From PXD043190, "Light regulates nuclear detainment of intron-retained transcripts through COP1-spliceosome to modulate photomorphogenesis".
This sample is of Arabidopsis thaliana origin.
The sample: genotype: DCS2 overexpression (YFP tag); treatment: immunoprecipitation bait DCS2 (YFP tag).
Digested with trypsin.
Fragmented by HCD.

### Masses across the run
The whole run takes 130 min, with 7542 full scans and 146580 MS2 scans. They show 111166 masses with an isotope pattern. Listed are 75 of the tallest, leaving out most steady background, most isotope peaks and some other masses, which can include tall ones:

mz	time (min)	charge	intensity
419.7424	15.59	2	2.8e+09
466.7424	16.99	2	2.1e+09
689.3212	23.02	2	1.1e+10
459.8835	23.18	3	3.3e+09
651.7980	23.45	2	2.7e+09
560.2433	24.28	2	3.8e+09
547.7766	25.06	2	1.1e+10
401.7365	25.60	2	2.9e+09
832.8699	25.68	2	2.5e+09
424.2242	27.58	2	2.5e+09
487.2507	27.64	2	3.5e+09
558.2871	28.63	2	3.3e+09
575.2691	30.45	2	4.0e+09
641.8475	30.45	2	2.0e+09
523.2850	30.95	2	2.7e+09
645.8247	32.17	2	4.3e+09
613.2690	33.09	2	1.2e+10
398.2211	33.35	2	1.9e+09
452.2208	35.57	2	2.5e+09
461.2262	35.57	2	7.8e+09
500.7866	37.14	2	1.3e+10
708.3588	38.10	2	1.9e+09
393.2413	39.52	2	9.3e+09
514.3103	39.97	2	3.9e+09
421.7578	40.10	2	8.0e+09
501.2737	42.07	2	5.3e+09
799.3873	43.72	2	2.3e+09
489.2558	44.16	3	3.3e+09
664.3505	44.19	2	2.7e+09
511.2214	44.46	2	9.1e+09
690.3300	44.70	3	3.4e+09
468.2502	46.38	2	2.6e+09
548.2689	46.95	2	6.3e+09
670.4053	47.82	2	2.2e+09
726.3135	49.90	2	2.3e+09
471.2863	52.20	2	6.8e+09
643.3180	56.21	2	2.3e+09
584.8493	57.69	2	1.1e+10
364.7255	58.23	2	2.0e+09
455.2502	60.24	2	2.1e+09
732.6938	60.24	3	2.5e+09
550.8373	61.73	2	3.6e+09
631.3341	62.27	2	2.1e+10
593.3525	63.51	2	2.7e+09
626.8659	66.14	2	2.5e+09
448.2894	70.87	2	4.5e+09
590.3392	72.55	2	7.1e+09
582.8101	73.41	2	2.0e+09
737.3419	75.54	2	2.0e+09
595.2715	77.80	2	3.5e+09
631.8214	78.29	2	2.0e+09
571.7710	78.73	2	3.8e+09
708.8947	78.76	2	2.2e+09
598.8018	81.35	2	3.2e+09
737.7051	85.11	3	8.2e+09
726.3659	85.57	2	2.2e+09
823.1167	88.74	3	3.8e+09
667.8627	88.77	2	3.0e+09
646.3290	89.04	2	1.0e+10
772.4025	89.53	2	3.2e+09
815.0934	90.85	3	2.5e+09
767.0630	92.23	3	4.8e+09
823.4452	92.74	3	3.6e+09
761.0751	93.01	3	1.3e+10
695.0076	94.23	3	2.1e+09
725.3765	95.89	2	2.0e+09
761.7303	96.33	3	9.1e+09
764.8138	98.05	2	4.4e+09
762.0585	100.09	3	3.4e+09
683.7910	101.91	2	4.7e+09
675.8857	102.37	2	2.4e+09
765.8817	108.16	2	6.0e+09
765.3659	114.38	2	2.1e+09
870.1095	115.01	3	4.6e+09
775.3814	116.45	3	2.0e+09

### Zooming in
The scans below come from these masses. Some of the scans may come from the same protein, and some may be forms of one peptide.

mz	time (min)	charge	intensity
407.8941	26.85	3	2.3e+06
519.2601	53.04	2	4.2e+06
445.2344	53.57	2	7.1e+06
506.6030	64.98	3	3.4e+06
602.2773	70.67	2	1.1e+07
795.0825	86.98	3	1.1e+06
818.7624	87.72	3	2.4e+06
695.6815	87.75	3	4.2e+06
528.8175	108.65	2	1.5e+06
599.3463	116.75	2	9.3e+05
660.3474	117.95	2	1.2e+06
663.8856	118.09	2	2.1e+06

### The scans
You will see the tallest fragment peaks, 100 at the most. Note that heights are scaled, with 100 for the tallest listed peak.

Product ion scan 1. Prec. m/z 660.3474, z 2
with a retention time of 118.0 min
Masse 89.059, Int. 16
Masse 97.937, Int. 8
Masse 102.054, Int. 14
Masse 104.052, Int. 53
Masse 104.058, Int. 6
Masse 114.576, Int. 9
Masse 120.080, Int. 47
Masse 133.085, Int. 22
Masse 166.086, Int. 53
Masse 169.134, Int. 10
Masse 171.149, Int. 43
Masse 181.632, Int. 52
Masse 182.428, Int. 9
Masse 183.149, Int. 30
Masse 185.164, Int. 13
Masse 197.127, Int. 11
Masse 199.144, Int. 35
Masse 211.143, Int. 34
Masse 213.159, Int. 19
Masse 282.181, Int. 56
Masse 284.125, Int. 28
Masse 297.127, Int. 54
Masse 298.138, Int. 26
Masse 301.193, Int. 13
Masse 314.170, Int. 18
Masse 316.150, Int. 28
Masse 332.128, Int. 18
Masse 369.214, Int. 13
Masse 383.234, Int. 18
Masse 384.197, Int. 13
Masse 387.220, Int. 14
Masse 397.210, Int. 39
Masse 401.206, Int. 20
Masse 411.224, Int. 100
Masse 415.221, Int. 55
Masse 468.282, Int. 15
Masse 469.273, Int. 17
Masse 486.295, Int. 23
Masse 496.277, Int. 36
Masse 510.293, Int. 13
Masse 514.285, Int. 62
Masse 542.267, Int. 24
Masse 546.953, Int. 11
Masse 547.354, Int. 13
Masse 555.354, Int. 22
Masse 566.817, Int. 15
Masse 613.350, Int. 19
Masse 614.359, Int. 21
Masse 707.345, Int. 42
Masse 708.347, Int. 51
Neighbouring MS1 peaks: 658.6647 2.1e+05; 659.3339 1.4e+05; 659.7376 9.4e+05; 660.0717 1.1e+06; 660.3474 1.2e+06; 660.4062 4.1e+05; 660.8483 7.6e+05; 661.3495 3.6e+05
Peak labels:
* 166.086 = y1 +F
* 297.127 = y2 +M
* 707.345 = y6
* 199.144 = b2 +VV
* 314.170 = b3 +D
* 401.206 = b4 +S
* 514.285 = b5 +L
* 613.350 = b6 +V
* 496.277 = b5-H2O
* 171.149 = a2
* 486.295 = a5
* 282.181 = PLA internal
* 298.138 = DSL-H2O internal
* 316.150 = DSL internal
* 332.128 = AEM internal
* 411.224 = PLAE internal
* 415.221 = VDSL internal
* 542.267 = PLAEM internal
* 102.054 = imm E
* 104.052 = imm M
* 120.080 = imm F
Top candidate: VVDSLVPLAEMF (confidence 99%)

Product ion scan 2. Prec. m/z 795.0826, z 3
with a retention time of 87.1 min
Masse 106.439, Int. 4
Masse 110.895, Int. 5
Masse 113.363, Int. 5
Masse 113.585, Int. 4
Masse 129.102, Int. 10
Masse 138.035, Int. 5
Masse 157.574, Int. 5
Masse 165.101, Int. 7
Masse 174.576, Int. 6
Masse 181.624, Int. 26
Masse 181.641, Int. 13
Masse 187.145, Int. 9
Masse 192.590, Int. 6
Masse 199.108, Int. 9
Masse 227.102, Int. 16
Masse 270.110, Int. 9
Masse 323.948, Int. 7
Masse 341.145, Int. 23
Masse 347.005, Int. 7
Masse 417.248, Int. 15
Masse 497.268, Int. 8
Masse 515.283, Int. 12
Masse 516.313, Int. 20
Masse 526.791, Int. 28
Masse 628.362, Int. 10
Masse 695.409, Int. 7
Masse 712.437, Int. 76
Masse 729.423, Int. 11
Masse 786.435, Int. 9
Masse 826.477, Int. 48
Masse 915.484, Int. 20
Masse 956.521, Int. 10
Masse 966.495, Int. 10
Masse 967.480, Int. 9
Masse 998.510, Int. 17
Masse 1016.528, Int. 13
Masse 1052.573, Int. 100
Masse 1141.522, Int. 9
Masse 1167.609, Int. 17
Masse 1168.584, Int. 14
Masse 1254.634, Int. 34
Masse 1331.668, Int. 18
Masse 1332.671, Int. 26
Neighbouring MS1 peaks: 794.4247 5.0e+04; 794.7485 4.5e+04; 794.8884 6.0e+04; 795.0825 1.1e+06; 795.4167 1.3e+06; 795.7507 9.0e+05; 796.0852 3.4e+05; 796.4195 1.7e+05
Peak labels:
* 417.248 = y3 +LER
* 516.313 = y4 +V
* 712.437 = y6 +PV
* 826.477 = y7 +N
* 1052.573 = y9 +PE
* 526.791 = y9++
* 1167.609 = y10 +D
* 1254.634 = y11 +S
* 515.283 = b5
* 628.362 = b6 +I
* 729.423 = b7 +T
* 786.435 = b8 +G
* 915.484 = b9 +E
* 1016.528 = b10 +T
* 1331.668 = b13 +LSD
* 695.409 = y6-NH3
* 199.108 = b4-NH3++
* 497.268 = b5-H2O
* 998.510 = b10-H2O
* 227.102 = PE internal
* 341.145 = PEN internal
* 1332.671 = b13 M+1
Top candidate: GLKDTITGETLSDPENPVVLER (confidence 99%)

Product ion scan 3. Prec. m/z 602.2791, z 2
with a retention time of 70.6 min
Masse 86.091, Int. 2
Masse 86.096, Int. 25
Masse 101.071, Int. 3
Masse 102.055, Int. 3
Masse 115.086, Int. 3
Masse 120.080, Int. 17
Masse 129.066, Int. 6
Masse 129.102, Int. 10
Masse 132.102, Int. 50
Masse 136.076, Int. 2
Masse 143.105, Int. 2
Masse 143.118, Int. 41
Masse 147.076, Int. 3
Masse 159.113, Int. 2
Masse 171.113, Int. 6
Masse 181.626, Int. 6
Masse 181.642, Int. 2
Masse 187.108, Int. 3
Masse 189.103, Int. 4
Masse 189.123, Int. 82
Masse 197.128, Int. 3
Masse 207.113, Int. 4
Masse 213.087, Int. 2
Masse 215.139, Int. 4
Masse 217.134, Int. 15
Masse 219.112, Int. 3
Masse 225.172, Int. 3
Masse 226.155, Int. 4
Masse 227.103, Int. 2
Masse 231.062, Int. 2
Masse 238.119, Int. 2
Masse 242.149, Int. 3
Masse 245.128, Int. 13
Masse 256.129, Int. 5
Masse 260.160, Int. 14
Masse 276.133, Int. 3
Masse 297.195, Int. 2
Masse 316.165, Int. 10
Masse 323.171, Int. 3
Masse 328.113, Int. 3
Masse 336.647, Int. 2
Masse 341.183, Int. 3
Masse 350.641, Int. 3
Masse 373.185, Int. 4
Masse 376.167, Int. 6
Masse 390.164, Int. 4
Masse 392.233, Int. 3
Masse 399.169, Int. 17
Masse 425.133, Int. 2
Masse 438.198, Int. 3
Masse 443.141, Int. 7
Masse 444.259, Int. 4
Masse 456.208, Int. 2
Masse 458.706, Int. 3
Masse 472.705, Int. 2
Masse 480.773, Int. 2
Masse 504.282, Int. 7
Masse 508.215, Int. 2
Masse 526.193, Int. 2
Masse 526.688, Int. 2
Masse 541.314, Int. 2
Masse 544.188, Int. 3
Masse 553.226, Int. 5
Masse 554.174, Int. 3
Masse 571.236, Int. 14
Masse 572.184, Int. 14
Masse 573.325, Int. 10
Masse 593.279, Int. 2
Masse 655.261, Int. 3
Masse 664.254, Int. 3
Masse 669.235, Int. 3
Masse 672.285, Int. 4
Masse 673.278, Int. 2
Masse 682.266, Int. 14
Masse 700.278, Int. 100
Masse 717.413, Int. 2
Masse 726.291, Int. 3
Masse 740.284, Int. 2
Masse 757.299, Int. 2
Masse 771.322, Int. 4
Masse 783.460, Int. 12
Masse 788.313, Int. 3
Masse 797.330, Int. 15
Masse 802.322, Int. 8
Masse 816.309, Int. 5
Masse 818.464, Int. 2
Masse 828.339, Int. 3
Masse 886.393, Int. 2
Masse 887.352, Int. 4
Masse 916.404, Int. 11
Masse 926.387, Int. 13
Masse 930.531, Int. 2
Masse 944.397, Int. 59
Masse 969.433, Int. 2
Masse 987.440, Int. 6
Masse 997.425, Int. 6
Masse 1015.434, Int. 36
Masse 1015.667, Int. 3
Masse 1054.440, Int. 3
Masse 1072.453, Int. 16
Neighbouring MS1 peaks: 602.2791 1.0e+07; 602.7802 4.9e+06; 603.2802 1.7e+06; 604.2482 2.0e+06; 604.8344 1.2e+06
Peak labels:
* 132.102 = y1 +L
* 189.123 = y2 +G
* 260.160 = y3 +A
* 504.282 = y5 +PF
* 226.155 = b2 +KP
* 341.183 = b3 +D
* 456.208 = b4 +D
* 571.236 = b5 +D
* 700.278 = b6 +E
* 350.641 = b6++
* 797.330 = b7 +P
* 399.169 = b7++
* 944.397 = b8 +F
* 472.705 = b8++
* 1015.434 = b9 +A
* 1072.453 = b10 +G
* 171.113 = y2-H2O
* 242.149 = y3-H2O
* 323.171 = b3-H2O
* 438.198 = b4-H2O
* 553.226 = b5-H2O
* 682.266 = b6-H2O
* 390.164 = b7-H2O++
* 926.387 = b8-H2O
* 997.425 = b9-H2O
* 1054.440 = b10-H2O
* 672.285 = a6
* 916.404 = a8
* 987.440 = a9
* 593.279 = parent-H2O++
* 101.071 = AG-CO internal
* 129.066 = AG internal
* 213.087 = PD internal
* 217.134 = PF-CO internal
* 219.112 = FA internal
* 227.103 = EP internal
* 231.062 = DD internal
* 245.128 = PF internal
* 276.133 = FAG internal
* 316.165 = PFA internal
* 328.113 = PDD internal
* 373.185 = PFAG internal
* 443.141 = PDDD internal
* 572.184 = PDDDE internal
* 669.235 = PDDDEP internal
* 86.096 = imm L/I
* 102.055 = imm E
* 120.080 = imm F
Top candidate: KPDDDEPFAGL (confidence 99%)

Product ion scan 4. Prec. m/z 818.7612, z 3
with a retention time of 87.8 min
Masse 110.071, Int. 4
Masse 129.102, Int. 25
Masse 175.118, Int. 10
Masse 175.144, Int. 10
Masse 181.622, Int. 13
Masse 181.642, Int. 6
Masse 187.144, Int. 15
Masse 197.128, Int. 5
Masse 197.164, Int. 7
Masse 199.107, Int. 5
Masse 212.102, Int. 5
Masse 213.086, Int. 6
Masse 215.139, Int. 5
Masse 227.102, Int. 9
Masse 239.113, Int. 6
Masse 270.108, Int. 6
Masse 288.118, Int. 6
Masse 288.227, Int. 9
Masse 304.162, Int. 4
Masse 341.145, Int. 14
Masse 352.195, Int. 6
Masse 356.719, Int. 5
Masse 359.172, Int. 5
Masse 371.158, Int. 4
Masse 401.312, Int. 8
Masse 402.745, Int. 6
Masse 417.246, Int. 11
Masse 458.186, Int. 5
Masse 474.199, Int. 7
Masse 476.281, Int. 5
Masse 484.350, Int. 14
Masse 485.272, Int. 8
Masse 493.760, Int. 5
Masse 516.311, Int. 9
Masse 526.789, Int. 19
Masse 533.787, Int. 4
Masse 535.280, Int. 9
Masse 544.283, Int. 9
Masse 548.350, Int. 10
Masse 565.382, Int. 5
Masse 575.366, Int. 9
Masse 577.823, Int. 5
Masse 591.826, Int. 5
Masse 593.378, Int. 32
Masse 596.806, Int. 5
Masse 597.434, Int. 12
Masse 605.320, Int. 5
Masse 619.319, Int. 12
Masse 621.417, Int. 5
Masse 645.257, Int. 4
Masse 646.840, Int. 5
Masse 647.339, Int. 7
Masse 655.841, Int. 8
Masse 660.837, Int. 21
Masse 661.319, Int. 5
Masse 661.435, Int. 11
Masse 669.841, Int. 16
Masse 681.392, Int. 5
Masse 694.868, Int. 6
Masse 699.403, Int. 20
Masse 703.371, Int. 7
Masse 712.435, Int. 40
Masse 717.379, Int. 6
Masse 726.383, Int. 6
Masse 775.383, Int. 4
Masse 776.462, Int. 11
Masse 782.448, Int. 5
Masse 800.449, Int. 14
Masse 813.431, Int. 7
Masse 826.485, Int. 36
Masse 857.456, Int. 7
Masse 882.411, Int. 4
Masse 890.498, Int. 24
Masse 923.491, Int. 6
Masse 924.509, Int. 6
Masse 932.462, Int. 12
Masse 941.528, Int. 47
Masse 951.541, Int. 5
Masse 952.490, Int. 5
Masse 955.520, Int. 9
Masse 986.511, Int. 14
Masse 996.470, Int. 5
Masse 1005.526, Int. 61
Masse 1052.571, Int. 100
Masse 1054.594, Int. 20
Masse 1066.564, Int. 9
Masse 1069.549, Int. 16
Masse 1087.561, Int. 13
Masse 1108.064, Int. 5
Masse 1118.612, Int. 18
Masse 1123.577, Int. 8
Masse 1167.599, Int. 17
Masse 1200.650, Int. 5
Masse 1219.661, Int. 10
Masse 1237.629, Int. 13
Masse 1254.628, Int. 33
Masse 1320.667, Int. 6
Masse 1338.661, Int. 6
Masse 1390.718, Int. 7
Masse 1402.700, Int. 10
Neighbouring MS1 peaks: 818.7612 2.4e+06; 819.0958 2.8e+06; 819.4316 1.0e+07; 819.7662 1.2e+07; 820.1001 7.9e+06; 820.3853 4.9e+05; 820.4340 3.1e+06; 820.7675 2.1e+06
Against scan 2, this peptide measures about 71.04 Da heavier. Recurring here: scan 2's y3, y4, y6, y7, y9, y9++, y10 and y11. Shifted by that mass: that scan's b6 to 699.403 (b7 here), b7 to 800.449 (b8 here), b9 to 986.511 (b10 here), b10 to 1087.561 (b11 here), b13 to 1402.700 (b14 here).
Peak labels:
* 175.118 = y1 +R
* 304.162 = y2 +E
* 417.246 = y3 +L
* 516.311 = y4 +V
* 712.435 = y6 +PV
* 356.719 = y6++
* 826.485 = y7 +N
* 955.520 = y8 +E
* 1052.571 = y9 +P
* 526.789 = y9++
* 1167.599 = y10 +D
* 1254.628 = y11 +S
* 485.272 = b5
* 699.403 = b7 +TI
* 800.449 = b8 +T
* 986.511 = b10 +GE
* 493.760 = b10++
* 1087.561 = b11 +T
* 544.283 = b11++
* 1200.650 = b12 +L
* 1402.700 = b14 +SD
* 681.392 = b7-H2O
* 782.448 = b8-H2O
* 1069.549 = b11-H2O
* 535.280 = b11-H2O++
* 591.826 = b12-H2O++
* 187.144 = TI-CO internal
* 197.128 = PV internal
* 199.107 = PE-CO internal
* 212.102 = NP internal
* 213.086 = DP internal
* 215.139 = TI internal
* 227.102 = PE internal
* 270.108 = TGE-H2O internal
* 288.118 = TGE internal
* 341.145 = PEN internal
Top candidate: AGLKDTITGETLSDPENPVVLER (confidence 99%)

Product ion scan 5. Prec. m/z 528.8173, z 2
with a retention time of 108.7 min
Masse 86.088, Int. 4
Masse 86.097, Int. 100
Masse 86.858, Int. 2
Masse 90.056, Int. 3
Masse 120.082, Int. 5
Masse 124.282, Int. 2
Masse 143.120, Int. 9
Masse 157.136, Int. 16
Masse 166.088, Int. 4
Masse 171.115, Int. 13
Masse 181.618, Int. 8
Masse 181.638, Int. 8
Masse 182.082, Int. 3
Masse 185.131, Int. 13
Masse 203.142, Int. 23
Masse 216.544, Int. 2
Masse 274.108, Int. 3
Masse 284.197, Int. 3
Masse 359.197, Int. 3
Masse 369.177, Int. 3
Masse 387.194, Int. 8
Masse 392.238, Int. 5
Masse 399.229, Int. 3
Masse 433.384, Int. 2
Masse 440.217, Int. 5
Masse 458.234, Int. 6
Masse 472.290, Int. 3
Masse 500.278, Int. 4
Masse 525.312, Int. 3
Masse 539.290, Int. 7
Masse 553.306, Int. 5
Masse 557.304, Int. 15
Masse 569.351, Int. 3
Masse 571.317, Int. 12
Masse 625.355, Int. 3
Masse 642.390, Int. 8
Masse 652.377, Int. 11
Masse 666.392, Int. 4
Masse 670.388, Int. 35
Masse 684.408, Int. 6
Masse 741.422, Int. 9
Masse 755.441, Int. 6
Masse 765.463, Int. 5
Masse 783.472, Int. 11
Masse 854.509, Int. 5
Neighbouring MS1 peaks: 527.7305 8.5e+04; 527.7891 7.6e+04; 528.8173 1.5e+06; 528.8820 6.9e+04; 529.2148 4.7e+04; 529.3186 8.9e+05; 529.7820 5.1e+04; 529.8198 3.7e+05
Peak labels:
* 90.056 = y1 +A
* 203.142 = y2 +L
* 171.115 = b2 +VA
* 284.197 = b3 +L
* 557.304 = b6 +TGD
* 670.388 = b7 +I
* 783.472 = b8 +I
* 854.509 = b9 +A
* 185.131 = y2-H2O
* 755.441 = y8-H2O
* 539.290 = b6-H2O
* 652.377 = b7-H2O
* 765.463 = b8-H2O
* 143.120 = a2
* 642.390 = a7
* 274.108 = TGD internal
* 387.194 = LTGD internal
* 399.229 = GDII internal
* 86.097 = imm L/I
Top candidate: VALTGDIIALA (confidence 99%)

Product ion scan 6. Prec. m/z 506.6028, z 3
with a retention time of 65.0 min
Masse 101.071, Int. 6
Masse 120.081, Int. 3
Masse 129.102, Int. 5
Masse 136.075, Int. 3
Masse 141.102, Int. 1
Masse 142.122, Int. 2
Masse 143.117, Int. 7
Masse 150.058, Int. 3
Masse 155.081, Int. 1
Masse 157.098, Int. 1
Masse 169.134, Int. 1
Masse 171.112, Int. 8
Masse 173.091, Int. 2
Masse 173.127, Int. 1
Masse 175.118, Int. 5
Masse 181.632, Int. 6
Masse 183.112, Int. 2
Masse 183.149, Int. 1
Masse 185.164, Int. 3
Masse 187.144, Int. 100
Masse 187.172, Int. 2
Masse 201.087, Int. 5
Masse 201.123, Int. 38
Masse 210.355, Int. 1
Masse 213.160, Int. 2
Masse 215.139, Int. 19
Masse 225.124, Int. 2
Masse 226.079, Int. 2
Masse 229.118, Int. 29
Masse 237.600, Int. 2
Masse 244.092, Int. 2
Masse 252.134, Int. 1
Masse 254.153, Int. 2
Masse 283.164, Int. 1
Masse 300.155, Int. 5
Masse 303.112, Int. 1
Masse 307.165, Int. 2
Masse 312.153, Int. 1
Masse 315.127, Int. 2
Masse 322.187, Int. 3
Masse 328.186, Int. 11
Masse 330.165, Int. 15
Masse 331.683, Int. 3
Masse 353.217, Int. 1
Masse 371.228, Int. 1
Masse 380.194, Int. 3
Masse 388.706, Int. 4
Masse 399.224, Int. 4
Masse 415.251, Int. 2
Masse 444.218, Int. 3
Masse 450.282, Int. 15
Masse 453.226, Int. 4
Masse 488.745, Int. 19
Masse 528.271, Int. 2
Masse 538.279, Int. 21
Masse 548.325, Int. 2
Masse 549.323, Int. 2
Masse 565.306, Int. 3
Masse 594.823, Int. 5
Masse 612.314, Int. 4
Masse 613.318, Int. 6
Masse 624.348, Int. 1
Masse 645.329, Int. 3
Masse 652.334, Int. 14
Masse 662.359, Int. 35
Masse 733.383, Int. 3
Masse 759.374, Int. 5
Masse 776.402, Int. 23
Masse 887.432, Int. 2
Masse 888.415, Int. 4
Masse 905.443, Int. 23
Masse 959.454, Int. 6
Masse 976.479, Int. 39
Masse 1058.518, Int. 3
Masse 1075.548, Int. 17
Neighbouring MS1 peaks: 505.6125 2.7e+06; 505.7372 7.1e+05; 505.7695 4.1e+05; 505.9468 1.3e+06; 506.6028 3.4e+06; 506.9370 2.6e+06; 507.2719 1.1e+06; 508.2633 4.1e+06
Peak labels:
* 175.118 = y1 +R
* 322.187 = y2 +F
* 450.282 = y3 +K
* 565.306 = y4 +D
* 662.359 = y5 +P
* 331.683 = y5++
* 776.402 = y6 +N
* 388.706 = y6++
* 905.443 = y7 +E
* 453.226 = y7++
* 976.479 = y8 +A
* 488.745 = y8++
* 1075.548 = y9 +V
* 538.279 = y9++
* 594.823 = y10++ +I
* 652.334 = y11++ +D
* 215.139 = b2 +TL
* 330.165 = b3 +D
* 645.329 = y5-NH3
* 759.374 = y6-NH3
* 380.194 = y6-NH3++
* 887.432 = y7-H2O
* 888.415 = y7-NH3
* 444.218 = y7-H2O++
* 959.454 = y8-NH3
* 1058.518 = y9-NH3
* 312.153 = b3-H2O
* 187.144 = a2
* 143.117 = VA-CO internal
* 171.112 = VA internal
* 173.091 = AE-CO internal
* 185.164 = IV-CO internal
* 201.087 = AE internal
* 201.123 = LD-CO internal
* 213.160 = IV internal
* 226.079 = EN-H2O internal
* 229.118 = LD internal
* 244.092 = EN internal
* 300.155 = VAE internal
* 315.127 = AEN internal
* 328.186 = DIV internal
* 399.224 = DIVA internal
* 120.081 = imm F
Top candidate: TLDIVAENPDKFR (confidence 99%)

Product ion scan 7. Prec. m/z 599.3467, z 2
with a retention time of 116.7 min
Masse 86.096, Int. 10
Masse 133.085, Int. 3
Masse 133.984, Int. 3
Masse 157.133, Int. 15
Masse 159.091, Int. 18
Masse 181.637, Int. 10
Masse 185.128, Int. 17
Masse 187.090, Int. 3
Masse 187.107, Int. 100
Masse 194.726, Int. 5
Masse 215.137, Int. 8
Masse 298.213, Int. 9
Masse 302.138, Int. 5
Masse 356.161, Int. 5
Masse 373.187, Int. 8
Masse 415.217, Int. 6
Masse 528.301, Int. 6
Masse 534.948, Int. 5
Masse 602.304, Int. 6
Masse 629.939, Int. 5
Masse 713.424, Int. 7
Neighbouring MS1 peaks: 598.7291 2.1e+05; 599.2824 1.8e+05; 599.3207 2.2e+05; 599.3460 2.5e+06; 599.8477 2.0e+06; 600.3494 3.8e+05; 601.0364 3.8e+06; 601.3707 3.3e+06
Peak labels:
* 415.217 = y4
* 528.301 = y5 +I
* 187.107 = b2 +VS
* 373.187 = b3 +W
* 185.128 = y2-H2O
* 298.213 = ALL internal
* 86.096 = imm L/I
* 159.091 = imm W
Top candidate: VSWALLIDPAL (confidence 75%); else none of these (confidence 25%)

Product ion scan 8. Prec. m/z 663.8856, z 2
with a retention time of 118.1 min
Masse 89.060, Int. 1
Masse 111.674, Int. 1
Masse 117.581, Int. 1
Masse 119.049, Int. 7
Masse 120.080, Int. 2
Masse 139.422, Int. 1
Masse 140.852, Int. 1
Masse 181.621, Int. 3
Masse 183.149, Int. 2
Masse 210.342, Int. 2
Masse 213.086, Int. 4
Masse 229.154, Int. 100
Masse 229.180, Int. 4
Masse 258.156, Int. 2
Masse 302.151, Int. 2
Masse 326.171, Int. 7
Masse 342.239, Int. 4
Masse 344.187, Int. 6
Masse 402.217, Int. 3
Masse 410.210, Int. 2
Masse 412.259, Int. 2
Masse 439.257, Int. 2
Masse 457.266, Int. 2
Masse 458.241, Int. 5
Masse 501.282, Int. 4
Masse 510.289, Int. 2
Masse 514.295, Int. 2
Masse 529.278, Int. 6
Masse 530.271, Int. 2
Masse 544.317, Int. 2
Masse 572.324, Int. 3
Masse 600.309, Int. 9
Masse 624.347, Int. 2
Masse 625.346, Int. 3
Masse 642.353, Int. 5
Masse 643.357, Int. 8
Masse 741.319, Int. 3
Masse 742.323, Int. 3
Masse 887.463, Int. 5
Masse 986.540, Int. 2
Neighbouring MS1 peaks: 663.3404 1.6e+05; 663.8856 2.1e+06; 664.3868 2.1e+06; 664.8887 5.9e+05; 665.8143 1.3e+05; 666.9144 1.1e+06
Peak labels:
* 229.154 = y2 +PL
* 342.239 = y3 +L
* 344.187 = b3 +ETL
* 457.266 = b4 +I
* 642.353 = b7 +AGG
* 213.086 = b2-H2O
* 326.171 = b3-H2O
* 439.257 = b4-H2O
* 510.289 = b5-H2O
* 624.347 = b7-H2O
* 302.151 = GPF internal
* 120.080 = imm F
Top candidate: ETLIAGGPFVLPL (confidence 85%); else none of these (confidence 15%)

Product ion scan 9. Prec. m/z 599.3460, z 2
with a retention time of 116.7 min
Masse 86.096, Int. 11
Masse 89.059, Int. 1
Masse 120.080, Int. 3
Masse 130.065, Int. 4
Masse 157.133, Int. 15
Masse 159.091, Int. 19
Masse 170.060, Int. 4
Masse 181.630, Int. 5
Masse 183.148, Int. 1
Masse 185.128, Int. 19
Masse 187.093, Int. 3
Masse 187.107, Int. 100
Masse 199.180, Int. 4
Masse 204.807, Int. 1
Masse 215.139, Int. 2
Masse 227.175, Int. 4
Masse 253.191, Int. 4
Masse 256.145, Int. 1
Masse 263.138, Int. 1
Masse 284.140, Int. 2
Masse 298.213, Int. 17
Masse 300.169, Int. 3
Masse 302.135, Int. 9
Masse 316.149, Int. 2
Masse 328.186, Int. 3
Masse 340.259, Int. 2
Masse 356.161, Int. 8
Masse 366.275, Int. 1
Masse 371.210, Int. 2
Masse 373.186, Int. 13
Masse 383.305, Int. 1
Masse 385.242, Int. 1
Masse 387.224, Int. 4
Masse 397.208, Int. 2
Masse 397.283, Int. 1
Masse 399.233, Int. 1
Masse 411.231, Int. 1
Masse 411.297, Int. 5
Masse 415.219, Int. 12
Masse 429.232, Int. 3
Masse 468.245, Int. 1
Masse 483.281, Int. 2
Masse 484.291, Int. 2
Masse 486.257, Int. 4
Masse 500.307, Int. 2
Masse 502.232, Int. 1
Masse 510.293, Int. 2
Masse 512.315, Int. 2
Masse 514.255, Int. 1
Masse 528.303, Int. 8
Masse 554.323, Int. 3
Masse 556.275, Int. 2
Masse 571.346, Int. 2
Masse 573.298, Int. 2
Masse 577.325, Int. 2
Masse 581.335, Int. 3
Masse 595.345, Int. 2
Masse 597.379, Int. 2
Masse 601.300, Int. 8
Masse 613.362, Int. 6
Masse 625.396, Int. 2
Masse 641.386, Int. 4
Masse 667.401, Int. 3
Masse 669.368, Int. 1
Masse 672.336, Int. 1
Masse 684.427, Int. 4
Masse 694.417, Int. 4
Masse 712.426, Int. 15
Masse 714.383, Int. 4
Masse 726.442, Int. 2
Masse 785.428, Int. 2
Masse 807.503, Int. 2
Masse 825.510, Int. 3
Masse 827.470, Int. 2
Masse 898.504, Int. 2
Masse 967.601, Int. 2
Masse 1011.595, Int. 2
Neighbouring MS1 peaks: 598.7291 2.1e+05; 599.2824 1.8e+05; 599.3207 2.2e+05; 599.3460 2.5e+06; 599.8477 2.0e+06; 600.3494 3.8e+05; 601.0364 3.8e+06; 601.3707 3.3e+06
Peak labels:
* 415.219 = y4
* 528.303 = y5 +I
* 641.386 = y6 +L
* 825.510 = y8 +AL
* 1011.595 = y9 +W
* 187.107 = b2 +VS
* 373.186 = b3 +W
* 898.504 = b8
* 185.128 = y2-H2O
* 397.208 = y4-H2O
* 510.293 = y5-H2O
* 807.503 = y8-H2O
* 199.180 = LL-CO internal
* 227.175 = LL internal
* 298.213 = ALL internal
* 340.259 = LLI internal
* 371.210 = WAL internal
* 411.297 = ALLI internal
* 484.291 = WALL internal
* 86.096 = imm L/I
* 159.091 = imm W
Top candidate: VSWALLIDPAL (confidence 98%)

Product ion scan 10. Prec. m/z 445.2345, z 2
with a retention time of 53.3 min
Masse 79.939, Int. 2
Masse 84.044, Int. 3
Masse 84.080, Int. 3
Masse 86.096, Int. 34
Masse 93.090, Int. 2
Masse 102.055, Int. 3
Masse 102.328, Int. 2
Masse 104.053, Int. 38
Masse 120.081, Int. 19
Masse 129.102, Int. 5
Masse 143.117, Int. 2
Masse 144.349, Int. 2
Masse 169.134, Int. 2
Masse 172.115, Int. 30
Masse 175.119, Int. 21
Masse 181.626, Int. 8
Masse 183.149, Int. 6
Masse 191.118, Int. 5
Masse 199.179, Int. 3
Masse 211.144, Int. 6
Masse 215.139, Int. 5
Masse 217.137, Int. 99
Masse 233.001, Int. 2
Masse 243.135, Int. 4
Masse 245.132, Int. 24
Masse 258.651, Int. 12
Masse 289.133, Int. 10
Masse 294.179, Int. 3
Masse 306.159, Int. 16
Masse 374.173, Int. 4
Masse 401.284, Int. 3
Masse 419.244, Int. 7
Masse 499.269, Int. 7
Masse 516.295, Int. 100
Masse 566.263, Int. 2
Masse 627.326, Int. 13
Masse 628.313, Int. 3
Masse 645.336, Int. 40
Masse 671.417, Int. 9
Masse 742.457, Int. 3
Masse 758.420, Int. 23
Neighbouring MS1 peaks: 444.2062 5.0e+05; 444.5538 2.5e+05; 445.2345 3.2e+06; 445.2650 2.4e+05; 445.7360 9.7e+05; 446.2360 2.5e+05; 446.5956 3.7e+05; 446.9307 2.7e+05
Peak labels:
* 175.119 = y1 +R
* 306.159 = y2 +M
* 419.244 = y3 +I
* 516.295 = y4 +P
* 258.651 = y4++
* 645.336 = y5 +E
* 758.420 = y6 +L
* 245.132 = b2 +ML
* 374.173 = b3 +E
* 289.133 = y2-NH3
* 499.269 = y4-NH3
* 627.326 = y5-H2O
* 628.313 = y5-NH3
* 217.137 = a2
* 183.149 = PI-CO internal
* 211.144 = PI internal
* 215.139 = LE-CO internal
* 243.135 = LE internal
* 84.044 = imm E-H2O
* 86.096 = imm L/I
* 102.055 = imm E
* 104.053 = imm M
Top candidate: MLEPIMR (confidence 99%)

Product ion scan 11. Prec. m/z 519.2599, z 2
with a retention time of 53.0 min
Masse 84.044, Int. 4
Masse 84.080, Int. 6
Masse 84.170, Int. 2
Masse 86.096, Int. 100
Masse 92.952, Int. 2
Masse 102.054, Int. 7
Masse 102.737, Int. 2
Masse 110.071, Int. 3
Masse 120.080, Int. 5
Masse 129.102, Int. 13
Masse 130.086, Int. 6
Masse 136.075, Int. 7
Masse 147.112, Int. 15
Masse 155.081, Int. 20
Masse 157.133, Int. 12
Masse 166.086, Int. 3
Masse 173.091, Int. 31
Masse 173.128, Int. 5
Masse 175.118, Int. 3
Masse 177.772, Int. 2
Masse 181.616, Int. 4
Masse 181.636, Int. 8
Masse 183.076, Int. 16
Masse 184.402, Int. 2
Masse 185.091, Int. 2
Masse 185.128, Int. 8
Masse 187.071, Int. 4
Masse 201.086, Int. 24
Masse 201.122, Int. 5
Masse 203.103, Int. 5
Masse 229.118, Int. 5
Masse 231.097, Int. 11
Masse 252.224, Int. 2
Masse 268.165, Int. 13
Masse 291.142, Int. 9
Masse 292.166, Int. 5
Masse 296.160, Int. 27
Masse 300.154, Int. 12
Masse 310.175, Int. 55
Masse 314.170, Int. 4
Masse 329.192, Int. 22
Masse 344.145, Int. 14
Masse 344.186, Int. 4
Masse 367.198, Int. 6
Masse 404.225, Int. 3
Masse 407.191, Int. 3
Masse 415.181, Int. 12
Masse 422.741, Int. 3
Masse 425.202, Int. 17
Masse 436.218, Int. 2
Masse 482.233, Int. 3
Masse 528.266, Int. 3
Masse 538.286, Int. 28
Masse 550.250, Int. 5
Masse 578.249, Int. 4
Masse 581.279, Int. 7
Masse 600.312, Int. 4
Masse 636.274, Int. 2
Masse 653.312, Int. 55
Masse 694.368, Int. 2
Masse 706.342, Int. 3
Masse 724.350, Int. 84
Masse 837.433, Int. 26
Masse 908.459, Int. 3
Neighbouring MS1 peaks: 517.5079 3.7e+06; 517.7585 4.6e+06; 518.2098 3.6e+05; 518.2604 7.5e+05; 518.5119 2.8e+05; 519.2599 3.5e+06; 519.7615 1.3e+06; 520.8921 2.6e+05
Peak labels:
* 147.112 = y1 +K
* 310.175 = y2 +Y
* 425.202 = y3 +D
* 538.286 = y4 +L
* 653.312 = y5 +D
* 724.350 = y6 +A
* 837.433 = y7 +L
* 201.086 = b2 +EA
* 314.170 = b3 +L
* 129.102 = y1-H2O
* 130.086 = y1-NH3
* 292.166 = y2-H2O
* 407.191 = y3-H2O
* 706.342 = y6-H2O
* 183.076 = b2-H2O
* 296.160 = b3-H2O
* 367.198 = b4-H2O
* 102.054 = a1
* 173.091 = a2
* 157.133 = AL-CO internal
* 185.128 = AL internal
* 187.071 = AD internal
* 201.122 = DL-CO internal
* 229.118 = DL internal
* 300.154 = LAD internal
* 344.145 = DLD internal
* 415.181 = ADLD internal
* 84.044 = imm E-H2O
* 84.080 = imm K-NH3
* 86.096 = imm L/I
* 136.075 = imm Y
Top candidate: EALADLDYK (confidence 99%)

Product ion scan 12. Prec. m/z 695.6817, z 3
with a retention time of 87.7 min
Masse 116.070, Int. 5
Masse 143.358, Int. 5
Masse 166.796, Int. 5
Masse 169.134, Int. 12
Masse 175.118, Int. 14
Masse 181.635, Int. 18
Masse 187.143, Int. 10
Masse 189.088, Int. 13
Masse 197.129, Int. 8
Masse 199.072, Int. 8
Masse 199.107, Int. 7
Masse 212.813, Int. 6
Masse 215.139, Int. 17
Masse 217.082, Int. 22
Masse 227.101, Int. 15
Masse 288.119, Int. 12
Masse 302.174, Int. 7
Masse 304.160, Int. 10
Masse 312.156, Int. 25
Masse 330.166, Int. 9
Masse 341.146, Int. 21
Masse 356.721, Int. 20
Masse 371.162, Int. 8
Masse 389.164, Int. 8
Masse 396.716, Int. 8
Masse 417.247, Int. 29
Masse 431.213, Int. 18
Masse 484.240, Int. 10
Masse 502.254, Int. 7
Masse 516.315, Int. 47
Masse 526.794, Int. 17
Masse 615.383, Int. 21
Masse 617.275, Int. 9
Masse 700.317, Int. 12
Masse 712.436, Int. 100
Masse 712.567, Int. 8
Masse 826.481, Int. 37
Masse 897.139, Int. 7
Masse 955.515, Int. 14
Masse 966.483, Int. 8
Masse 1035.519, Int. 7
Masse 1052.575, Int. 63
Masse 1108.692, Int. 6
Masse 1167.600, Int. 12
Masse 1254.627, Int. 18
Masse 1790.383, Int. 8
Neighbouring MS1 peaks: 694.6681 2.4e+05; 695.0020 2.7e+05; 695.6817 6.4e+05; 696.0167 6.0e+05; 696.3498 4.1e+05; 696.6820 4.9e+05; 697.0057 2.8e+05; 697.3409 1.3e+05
Compared with scan 2, the neutral mass is about 298.20 Da lighter. The peaks in common include that scan's y3, y4, y6, y7, y9, y9++, y10 and y11. Shifted by that mass: scan 2's b5 to 217.082 (b2 here), b6 to 330.166 (b3 here), b7 to 431.213 (b4 here), b9 to 617.275 (b6 here).
Peak labels:
* 175.118 = y1 +R
* 304.160 = y2 +E
* 417.247 = y3 +L
* 516.315 = y4 +V
* 615.383 = y5 +V
* 712.436 = y6 +P
* 356.721 = y6++
* 826.481 = y7 +N
* 955.515 = y8 +E
* 1052.575 = y9 +P
* 526.794 = y9++
* 1167.600 = y10 +D
* 1254.627 = y11 +S
* 217.082 = b2 +DT
* 330.166 = b3 +I
* 431.213 = b4 +T
* 617.275 = b6 +GE
* 199.072 = b2-H2O
* 312.156 = b3-H2O
* 700.317 = b7-H2O
* 189.088 = a2
* 302.174 = a3
* 169.134 = PV-CO internal
* 187.143 = TI-CO internal
* 197.129 = PV internal
* 199.107 = PE-CO internal
* 215.139 = TI internal
* 227.101 = PE internal
* 288.119 = TGE internal
* 341.146 = PEN internal
* 389.164 = TGET internal
Top candidate: DTITGETLSDPENPVVLER (confidence 99%)

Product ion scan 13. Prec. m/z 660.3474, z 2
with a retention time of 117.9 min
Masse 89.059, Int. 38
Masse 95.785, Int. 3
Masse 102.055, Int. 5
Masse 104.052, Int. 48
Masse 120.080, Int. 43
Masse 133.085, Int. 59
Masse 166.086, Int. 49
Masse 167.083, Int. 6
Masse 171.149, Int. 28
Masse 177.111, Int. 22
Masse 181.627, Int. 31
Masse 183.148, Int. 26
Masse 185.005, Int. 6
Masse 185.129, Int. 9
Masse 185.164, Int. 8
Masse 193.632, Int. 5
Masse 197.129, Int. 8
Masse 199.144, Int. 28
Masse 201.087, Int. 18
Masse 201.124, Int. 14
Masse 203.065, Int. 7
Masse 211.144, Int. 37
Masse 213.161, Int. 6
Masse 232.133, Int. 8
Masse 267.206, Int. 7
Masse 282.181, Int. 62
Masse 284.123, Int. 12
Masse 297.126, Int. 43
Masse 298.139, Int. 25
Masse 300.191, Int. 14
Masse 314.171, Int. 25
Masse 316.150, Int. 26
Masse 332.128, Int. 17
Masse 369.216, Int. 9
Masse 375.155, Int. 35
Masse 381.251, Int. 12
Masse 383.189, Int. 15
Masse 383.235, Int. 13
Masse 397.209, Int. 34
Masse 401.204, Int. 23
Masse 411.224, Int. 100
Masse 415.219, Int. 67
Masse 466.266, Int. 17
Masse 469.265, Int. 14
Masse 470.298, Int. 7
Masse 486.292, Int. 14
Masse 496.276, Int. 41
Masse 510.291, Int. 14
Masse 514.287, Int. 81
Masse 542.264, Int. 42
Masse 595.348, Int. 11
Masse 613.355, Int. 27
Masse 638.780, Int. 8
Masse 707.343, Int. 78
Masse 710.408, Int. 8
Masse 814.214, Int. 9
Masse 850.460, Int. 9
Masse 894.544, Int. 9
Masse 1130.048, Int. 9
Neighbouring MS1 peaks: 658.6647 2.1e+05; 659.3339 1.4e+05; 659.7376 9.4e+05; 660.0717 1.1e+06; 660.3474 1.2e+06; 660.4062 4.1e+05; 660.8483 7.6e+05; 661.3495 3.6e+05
The same precursor as scan 1 and at about the same time. The peaks in common include that scan's b2, b3, b4, b5, b6, y1, y2 and y6.
Peak labels:
* 166.086 = y1 +F
* 297.126 = y2 +M
* 707.343 = y6
* 199.144 = b2 +VV
* 314.171 = b3 +D
* 401.204 = b4 +S
* 514.287 = b5 +L
* 613.355 = b6 +V
* 710.408 = b7 +P
* 383.189 = b4-H2O
* 496.276 = b5-H2O
* 595.348 = b6-H2O
* 171.149 = a2
* 486.292 = a5
* 282.181 = PLA internal
* 298.139 = DSL-H2O internal
* 300.191 = SLV internal
* 316.150 = DSL internal
* 332.128 = AEM internal
* 381.251 = VPLA internal
* 411.224 = PLAE internal
* 415.219 = VDSL internal
* 542.264 = PLAEM internal
* 102.055 = imm E
* 104.052 = imm M
* 120.080 = imm F
Top candidate: VVDSLVPLAEMF (confidence 99%)

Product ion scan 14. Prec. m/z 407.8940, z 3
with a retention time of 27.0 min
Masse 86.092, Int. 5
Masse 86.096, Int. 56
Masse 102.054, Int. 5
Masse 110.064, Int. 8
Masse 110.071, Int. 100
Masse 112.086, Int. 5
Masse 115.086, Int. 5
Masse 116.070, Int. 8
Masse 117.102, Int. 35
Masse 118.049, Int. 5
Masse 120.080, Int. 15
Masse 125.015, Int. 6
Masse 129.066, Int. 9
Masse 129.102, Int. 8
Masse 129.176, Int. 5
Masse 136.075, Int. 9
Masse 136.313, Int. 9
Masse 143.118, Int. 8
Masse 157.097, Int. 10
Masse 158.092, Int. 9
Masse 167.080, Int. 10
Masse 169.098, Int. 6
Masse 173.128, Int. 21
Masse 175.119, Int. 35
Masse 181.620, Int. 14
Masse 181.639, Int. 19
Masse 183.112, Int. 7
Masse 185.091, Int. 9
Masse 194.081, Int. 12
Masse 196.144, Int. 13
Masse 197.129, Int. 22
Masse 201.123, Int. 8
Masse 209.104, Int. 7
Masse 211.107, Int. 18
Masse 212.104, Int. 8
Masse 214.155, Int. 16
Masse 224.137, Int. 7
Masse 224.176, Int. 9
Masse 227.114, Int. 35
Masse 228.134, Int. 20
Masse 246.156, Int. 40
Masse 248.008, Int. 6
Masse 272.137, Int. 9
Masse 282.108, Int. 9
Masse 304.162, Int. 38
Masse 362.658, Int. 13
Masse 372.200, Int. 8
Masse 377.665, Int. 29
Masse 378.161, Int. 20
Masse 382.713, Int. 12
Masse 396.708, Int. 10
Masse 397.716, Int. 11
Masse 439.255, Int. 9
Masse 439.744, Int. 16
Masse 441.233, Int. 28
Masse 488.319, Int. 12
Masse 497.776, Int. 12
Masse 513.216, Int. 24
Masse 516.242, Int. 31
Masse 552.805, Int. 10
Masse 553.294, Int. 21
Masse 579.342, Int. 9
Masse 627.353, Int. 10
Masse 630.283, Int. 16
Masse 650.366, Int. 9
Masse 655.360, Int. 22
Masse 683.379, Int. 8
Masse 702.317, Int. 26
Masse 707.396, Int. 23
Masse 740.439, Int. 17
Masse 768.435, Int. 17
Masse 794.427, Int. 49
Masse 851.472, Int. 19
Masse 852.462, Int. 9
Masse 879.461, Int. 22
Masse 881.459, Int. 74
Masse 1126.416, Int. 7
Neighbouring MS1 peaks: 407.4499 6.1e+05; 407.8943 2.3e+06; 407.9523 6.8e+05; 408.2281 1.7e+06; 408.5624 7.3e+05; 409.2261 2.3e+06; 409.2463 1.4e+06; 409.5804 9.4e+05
Peak labels:
* 227.114 = y2 +HA
* 579.342 = y5 +RPV
* 707.396 = y7 +GA
* 794.427 = y8 +S
* 397.716 = y8++
* 881.459 = y9 +S
* 441.233 = y9++
* 497.776 = y10++ +L
* 228.134 = b2 +VQ
* 209.104 = y2-H2O
* 552.805 = y11-H2O++
* 553.294 = y11-NH3++
* 211.107 = b2-NH3
* 879.461 = b9-NH3
* 439.744 = b9-H2O++
* 372.200 = SGAR internal
* 86.096 = imm L/I
* 110.071 = imm H
* 112.086 = imm R-NH3
Top candidate: VQLSSGARPVHA (confidence 99%)

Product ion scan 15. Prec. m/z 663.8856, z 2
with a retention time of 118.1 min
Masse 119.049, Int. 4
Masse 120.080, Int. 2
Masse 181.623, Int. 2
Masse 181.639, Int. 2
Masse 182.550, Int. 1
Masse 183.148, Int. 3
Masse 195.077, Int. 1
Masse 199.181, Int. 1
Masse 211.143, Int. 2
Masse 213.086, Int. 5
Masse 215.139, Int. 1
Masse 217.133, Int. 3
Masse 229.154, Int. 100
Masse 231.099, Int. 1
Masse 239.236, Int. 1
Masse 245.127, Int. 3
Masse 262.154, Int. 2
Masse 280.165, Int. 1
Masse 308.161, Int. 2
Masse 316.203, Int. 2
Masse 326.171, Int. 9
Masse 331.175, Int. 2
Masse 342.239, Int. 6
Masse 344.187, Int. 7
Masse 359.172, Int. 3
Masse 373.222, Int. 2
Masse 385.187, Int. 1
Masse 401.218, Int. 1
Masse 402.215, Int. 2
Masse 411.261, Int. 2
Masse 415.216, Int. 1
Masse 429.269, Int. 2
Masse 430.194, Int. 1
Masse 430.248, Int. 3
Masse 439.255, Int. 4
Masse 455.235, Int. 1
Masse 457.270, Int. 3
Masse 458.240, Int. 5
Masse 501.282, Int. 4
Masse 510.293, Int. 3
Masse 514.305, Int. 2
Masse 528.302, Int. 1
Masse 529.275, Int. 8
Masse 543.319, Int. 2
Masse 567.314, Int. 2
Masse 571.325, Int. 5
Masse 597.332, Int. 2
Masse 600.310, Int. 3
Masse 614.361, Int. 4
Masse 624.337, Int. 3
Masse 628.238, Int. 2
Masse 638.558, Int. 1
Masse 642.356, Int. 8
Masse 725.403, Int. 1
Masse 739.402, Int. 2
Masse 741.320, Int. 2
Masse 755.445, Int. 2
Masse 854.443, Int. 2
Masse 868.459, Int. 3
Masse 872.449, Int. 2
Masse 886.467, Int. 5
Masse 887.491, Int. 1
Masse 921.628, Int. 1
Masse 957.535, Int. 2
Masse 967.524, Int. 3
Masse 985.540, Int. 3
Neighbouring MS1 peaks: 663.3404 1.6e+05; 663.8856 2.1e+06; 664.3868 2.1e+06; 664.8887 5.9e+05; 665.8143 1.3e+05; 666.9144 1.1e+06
The same precursor as scan 8 and at about the same time. Recurring here: scan 8's b3, b4, b7, y2 and y3.
Peak labels:
* 229.154 = y2 +PL
* 342.239 = y3 +L
* 231.099 = b2 +ET
* 344.187 = b3 +L
* 457.270 = b4 +I
* 528.302 = b5 +A
* 642.356 = b7 +GG
* 739.402 = b8 +P
* 886.467 = b9 +F
* 985.540 = b10 +V
* 211.143 = y2-H2O
* 213.086 = b2-H2O
* 326.171 = b3-H2O
* 439.255 = b4-H2O
* 510.293 = b5-H2O
* 567.314 = b6-H2O
* 624.337 = b7-H2O
* 868.459 = b9-H2O
* 967.524 = b10-H2O
* 215.139 = TL internal
* 359.172 = GGPF internal
* 401.218 = GPFV internal
* 120.080 = imm F
Top candidate: ETLIAGGPFVLPL (confidence 99%)

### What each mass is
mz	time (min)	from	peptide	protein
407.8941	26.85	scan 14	VQLSSGARPVHA	DXR
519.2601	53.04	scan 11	EALADLDYK	DXR
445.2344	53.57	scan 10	MLEPIMR	CPEFG
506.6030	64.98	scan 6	TLDIVAENPDKFR	DXR
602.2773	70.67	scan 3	KPDDDEPFAGL	CPEFG
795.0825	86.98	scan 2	GLKDTITGETLSDPENPVVLER	CPEFG
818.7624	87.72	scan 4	AGLKDTITGETLSDPENPVVLER	CPEFG
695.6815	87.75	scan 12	DTITGETLSDPENPVVLER	CPEFG
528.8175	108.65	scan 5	VALTGDIIALA	CPEFG
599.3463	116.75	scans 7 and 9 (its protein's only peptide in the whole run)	VSWALLIDPAL	DELTA-ADR (rests on one peptide)
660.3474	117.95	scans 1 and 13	VVDSLVPLAEMF	CPEFG
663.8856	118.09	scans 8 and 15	ETLIAGGPFVLPL	DXR

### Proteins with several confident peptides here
- Scans 1, 2, 3, 4, 5, 10, 12 and 13: 7 peptides of Elongation factor G, chloroplastic (CPEFG, Q9SI75). These scans cover residues 389-399, 455-487, 687-693 and 729-740 of its 783 residues.
- Scans 6, 8, 11, 14 and 15: 4 peptides of 1-deoxy-D-xylulose 5-phosphate reductoisomerase, chloroplastic (DXR, Q9XFS9). These scans cover residues 96-108, 146-154, 205-217 and 466-477 of its 477 residues.